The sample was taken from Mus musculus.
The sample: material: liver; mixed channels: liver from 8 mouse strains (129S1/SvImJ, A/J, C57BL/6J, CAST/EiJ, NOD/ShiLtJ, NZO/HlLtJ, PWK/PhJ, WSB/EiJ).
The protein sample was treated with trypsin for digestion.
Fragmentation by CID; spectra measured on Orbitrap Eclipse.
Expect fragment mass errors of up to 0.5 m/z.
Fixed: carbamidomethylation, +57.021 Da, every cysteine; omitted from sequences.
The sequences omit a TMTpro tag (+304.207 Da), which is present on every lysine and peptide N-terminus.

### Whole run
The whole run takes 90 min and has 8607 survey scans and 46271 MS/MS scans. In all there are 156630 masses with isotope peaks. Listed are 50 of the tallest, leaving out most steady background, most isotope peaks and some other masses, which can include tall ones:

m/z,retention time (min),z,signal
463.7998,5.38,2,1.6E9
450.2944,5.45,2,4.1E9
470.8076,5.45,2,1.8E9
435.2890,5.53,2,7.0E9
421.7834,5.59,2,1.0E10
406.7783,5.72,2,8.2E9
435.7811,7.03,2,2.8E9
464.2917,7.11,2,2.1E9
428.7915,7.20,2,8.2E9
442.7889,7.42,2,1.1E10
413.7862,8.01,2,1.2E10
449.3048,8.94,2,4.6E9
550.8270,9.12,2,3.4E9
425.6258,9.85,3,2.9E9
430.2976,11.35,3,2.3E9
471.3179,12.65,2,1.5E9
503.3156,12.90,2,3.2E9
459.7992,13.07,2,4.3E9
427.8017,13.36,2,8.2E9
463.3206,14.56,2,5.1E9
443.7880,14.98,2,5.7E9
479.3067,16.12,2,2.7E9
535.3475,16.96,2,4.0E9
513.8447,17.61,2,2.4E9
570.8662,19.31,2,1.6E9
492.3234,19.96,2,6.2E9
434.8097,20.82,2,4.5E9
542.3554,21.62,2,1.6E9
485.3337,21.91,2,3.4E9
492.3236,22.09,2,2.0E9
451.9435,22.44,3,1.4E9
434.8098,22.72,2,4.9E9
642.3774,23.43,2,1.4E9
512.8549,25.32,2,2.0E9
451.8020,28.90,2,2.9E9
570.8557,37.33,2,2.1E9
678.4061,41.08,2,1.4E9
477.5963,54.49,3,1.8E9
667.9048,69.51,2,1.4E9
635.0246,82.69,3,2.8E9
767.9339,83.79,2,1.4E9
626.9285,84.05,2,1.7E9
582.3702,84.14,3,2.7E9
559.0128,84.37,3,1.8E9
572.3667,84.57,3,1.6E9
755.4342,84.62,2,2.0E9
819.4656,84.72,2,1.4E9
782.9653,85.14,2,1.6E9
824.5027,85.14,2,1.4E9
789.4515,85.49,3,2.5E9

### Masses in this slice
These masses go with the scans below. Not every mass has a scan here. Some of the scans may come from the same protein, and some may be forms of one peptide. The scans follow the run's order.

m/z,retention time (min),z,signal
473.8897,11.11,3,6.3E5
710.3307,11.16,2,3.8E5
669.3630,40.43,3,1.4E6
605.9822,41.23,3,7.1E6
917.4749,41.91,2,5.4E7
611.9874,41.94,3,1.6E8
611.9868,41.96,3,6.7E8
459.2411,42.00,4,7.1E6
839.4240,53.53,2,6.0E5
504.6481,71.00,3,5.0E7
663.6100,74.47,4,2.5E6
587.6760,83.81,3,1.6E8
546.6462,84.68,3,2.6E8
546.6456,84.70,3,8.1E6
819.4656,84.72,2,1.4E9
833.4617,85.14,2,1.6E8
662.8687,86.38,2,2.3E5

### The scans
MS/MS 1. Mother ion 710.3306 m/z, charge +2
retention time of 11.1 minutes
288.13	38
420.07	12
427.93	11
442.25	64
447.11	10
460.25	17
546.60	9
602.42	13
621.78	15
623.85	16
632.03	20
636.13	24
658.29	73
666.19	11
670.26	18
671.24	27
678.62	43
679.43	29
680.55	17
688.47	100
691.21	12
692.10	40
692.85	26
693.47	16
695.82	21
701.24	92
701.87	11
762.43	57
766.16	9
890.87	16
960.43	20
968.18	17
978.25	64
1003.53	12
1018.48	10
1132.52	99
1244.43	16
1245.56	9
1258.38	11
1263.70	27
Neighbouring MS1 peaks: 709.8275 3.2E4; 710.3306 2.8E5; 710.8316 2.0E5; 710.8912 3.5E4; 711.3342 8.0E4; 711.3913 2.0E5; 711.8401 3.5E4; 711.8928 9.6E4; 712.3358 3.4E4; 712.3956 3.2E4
Leading candidate: DTDSEEEIR, carrying a sodium ion in place of a proton (+21.982 Da) at an undetermined site (0.90)
From: Calmodulin-1 (Calm1, P0DP26) (or a close relative)
Fragment ions:
288.13	y2
442.25	b1
658.29	b3
701.24	precursor-H2O++
762.43	y6
960.43	y8-H2O
978.25	y8
1003.53	b6
1132.52	b7

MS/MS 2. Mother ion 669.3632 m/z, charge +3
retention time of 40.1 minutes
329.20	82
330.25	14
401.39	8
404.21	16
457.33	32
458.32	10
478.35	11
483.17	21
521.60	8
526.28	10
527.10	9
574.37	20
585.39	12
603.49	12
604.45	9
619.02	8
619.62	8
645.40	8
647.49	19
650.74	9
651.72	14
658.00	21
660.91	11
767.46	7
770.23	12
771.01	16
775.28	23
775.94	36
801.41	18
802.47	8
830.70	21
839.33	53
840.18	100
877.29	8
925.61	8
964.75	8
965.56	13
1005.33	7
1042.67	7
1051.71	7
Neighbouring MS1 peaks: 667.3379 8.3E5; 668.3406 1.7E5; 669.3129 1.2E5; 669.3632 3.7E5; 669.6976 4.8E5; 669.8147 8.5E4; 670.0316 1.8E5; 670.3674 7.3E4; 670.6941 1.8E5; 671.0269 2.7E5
Leading candidate: VAVVQYSGQGQQQPGR (0.99)
From: Collagen alpha-1(VI) chain (Col6a1, Q04857)
Fragment ions:
329.20	y3
404.21	b1
457.33	y4
458.32	y4 iso1
478.35	y9++
521.60	y10++
574.37	b3
585.39	y5
603.49	y11++
619.02	b9++
645.40	a4
647.49	b10++
770.23	y7
775.28	b12++
801.41	b5
802.47	b5 iso1
830.70	b13-H2O++
839.33	b13++
964.75	b6
1042.67	y10
1051.71	b7

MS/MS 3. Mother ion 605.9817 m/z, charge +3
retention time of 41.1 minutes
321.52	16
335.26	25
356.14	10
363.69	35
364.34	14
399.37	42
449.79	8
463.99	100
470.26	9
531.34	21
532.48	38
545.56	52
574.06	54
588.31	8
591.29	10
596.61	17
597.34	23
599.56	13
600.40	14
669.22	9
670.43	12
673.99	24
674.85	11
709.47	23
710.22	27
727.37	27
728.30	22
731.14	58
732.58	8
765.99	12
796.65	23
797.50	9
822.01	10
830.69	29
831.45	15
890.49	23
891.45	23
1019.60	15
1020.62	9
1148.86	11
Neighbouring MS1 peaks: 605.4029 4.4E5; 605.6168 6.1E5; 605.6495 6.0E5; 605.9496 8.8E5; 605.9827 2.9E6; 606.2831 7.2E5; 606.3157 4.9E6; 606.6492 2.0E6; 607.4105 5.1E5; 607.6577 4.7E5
Leading candidate: IGGHGAEYGAEALE[Dehydrated]R (0.80)
From: Hemoglobin subunit alpha (Hba, P01942) (or a close relative), if the peptide is right
Fragment ions:
399.37	y3
463.99	b7++
470.26	y4
532.48	b3
545.56	b8++
574.06	b9++
599.56	y5
670.43	y6
673.99	b11++
709.47	b12++ or y7-H2O
727.37	y7
765.99	b13++
890.49	y8
1019.60	y9
1020.62	y9 iso1

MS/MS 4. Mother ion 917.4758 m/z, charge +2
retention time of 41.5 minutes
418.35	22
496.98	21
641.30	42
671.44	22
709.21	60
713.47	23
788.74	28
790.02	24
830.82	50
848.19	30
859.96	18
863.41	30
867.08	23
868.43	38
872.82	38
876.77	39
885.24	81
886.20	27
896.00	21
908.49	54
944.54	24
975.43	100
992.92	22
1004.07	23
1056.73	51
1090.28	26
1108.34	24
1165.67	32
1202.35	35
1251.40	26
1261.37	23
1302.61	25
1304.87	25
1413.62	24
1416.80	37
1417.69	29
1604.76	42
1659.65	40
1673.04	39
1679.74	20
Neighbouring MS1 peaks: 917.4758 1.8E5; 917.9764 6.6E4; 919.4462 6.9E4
Leading candidate: IGGHGAEYGAEALER (0.99)
From: Hemoglobin subunit alpha (Hba, P01942) (or a close relative)
Fragment ions:
418.35	b1
671.44	y6-NH3 or y13-H2O++
709.21	y14++ or b12++
1108.34	y10
1165.67	y11
1302.61	y12
1416.80	y14
1659.65	b14

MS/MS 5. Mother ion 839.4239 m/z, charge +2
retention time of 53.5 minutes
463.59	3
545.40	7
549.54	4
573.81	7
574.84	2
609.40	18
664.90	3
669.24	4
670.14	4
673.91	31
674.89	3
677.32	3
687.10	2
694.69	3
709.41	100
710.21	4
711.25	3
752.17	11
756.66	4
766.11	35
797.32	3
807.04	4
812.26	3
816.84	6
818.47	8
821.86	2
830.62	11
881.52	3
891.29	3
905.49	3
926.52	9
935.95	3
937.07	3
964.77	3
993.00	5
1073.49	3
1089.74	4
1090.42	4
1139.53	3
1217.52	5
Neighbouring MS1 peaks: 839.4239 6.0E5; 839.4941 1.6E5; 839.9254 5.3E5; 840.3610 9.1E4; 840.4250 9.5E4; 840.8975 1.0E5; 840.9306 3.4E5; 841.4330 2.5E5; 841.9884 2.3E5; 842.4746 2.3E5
Leading candidate: IGGHGAEYGAEALE (0.99)
From: Hemoglobin subunit alpha (Hba, P01942) (or a close relative)
Fragment ions:
609.40	b10++
669.24	b4
673.91	b11++
709.41	b12++
752.17	y7
766.11	b13++
797.32	b6
830.62	precursor-H2O++
881.52	y8
926.52	b7
1217.52	b10

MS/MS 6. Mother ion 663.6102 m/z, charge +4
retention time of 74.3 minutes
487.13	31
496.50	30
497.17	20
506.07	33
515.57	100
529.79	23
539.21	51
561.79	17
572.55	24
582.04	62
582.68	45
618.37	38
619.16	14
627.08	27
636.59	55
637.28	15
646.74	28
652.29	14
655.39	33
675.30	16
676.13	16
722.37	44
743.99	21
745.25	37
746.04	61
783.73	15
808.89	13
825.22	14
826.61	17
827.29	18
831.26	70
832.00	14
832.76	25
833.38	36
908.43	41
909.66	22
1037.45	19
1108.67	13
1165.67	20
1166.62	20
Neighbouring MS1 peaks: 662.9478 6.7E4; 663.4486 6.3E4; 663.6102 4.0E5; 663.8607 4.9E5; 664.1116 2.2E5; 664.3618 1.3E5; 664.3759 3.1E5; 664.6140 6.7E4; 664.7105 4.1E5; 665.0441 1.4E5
Leading candidate: AAWGKIGGHGAEYGAEALER (0.99)
From: Hemoglobin subunit alpha (Hba, P01942) (or a close relative)
Fragment ions:
515.57	b10+++
539.21	b11+++
561.79	b5++
582.04	b12+++
618.37	b6++
636.59	b13+++
652.29	y12++
675.30	b8++
722.37	b16+++
743.99	b9++
745.25	y7
746.04	b17+++
783.73	b18+++
826.61	b19+++
908.43	y8
1037.45	y9
1108.67	y10
1165.67	y11 or b18-H2O++

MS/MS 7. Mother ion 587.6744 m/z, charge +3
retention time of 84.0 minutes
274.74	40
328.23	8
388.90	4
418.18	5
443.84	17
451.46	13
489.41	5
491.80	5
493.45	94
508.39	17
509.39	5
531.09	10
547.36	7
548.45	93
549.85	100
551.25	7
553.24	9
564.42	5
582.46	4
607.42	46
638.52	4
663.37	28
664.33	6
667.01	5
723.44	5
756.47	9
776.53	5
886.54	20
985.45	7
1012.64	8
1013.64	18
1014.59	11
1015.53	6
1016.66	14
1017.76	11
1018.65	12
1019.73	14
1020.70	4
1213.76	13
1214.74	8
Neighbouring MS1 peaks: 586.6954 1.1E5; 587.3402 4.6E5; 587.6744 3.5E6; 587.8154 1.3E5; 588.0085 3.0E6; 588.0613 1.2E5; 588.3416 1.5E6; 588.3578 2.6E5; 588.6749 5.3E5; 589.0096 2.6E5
Leading candidate: PSAYYVLDPK (0.99)
From: UDP-glucuronosyltransferase 2B17 (Ugt2b17, P17717)
Fragment ions:
274.74	y2++
388.90	y4++
443.84	b5++
451.46	y1
489.41	b2
493.45	b6++
548.45	y2
549.85	b7++
607.42	b8++
663.37	y3
664.33	y3 iso1
723.44	b4
776.53	y4
886.54	b5
985.45	b6
1213.76	b8
1214.74	b8 iso1

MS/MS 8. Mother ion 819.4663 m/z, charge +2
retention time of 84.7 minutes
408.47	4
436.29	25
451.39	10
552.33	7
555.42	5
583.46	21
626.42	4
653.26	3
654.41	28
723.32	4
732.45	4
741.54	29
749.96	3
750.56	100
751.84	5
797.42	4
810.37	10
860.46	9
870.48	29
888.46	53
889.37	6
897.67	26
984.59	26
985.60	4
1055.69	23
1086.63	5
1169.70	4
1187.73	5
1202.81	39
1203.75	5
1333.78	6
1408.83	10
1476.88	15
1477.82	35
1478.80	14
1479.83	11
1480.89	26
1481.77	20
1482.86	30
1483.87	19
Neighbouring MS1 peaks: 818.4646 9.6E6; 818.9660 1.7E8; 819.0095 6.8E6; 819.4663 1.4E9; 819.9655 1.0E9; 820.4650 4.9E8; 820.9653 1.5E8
Leading candidate: MFASFPTTK (0.99)
From: Hemoglobin subunit alpha (Hba, P01942) (or a close relative)
Fragment ions:
408.47	a1
436.29	b1
451.39	y1
552.33	y2
555.42	a2
583.46	b2
626.42	a3
653.26	y3
654.41	b3
723.32	b4-H2O
732.45	y4-H2O
741.54	b4
750.56	y4
810.37	precursor-H2O++
860.46	a5
870.48	b5-H2O
888.46	b5
889.37	b5 iso1
897.67	y5
984.59	y6
1055.69	y7
1086.63	b7
1169.70	b8-H2O
1187.73	b8
1202.81	y8
1203.75	y8 iso1

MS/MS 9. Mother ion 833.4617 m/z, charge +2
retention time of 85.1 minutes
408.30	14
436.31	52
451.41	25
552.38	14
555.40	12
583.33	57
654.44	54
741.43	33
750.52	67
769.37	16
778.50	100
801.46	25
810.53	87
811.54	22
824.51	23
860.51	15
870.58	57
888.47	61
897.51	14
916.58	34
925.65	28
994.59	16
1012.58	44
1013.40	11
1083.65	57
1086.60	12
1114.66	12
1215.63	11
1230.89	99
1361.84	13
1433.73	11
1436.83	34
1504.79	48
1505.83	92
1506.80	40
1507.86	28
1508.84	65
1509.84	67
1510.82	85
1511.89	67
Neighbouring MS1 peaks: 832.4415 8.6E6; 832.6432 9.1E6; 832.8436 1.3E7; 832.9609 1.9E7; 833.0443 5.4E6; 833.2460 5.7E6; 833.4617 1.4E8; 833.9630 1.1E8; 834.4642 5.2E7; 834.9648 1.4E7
Against scan 8, this peptide measures about 27.99 Da heavier. The peaks in common include that scan's b1, b2, b3, b4, b5, y1 and y2. Moved by the same mass: scan 8's b7 to 1114.66, b8 to 1215.63, y4 to 778.50, y5 to 925.65, y6 to 1012.58.
Leading candidate: MFASFPT[Formyl]TK (0.60) or MFAS[Formyl]FPTTK (0.20) or MFASFPTT[Formyl]K (0.05)
Too few site-determining ions to place the modification firmly.
From: Hemoglobin subunit alpha (Hba, P01942) (or a close relative)
Fragment ions for the leading candidate:
408.30	a1
436.31	b1
451.41	y1
552.38	y2
555.40	a2
583.33	b2
654.44	b3
741.43	b4
778.50	y4
824.51	precursor-H2O++
860.51	a5
888.47	b5
925.65	y5
994.59	y6-H2O
1012.58	y6
1013.40	y6 iso1
1083.65	y7
1086.60	a7
1114.66	b7
1215.63	b8
1230.89	y8

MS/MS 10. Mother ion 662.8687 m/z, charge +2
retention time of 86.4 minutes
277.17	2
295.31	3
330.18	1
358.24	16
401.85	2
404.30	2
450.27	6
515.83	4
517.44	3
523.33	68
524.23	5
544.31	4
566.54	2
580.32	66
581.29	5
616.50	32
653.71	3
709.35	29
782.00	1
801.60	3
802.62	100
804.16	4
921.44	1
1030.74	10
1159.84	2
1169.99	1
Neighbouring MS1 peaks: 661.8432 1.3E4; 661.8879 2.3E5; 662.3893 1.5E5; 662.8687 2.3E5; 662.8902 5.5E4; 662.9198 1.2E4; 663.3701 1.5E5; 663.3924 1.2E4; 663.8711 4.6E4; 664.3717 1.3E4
Leading candidate: VLVWPMEF (0.99)
From: UDP-glucuronosyltransferase 2B17 (Ugt2b17, P17717)
Fragment ions:
277.17	y2-H2O
295.31	y2
404.30	b1
517.44	b2
523.33	y4
524.23	y4 iso1
616.50	b3
709.35	y5
802.62	b4
1030.74	b6
1159.84	b7

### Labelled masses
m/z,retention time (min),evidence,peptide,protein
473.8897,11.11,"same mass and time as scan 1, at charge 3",DTDSEEEIR + a sodium ion in place of a proton (+21.982 Da) (site open),Calm1 (or a close relative)
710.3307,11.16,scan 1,DTDSEEEIR with a sodium ion in place of a proton (+21.982 Da); the site is not settled,Calm1 (or a close relative)
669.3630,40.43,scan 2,VAVVQYSGQGQQQPGR,Col6a1
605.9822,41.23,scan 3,IGGHGAEYGAEALE[Dehydrated]R (uncertain),"Hba (or a close relative), if the peptide is right"
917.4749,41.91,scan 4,IGGHGAEYGAEALER,Hba (or a close relative)
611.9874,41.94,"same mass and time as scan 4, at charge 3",IGGHGAEYGAEALER,Hba (or a close relative)
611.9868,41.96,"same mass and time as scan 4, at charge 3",IGGHGAEYGAEALER,Hba (or a close relative)
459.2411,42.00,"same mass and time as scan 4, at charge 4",IGGHGAEYGAEALER,Hba (or a close relative)
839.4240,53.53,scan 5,IGGHGAEYGAEALE,Hba (or a close relative)
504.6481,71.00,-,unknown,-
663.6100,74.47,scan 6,AAWGKIGGHGAEYGAEALER,Hba (or a close relative)
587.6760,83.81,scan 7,PSAYYVLDPK,Ugt2b17
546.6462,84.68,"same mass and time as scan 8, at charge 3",MFASFPTTK,Hba (or a close relative)
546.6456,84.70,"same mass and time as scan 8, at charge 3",MFASFPTTK,Hba (or a close relative)
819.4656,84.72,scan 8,MFASFPTTK,Hba (or a close relative)
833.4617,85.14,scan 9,MFASFPT[Formyl]TK (site uncertain),Hba (or a close relative)
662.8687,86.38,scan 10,VLVWPMEF,Ugt2b17

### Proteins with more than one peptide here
- Scans 4, 5, 6, 8 and 9: 4 peptides of Hemoglobin subunit alpha (Hba, P01942). These scans cover residues 13-41 of its 142 residues. Scan 3 may belong here too.
- Scans 7 and 10: 2 peptides of UDP-glucuronosyltransferase 2B17 (Ugt2b17, P17717). These scans cover residues 26-33 and 58-67 of its 530 residues.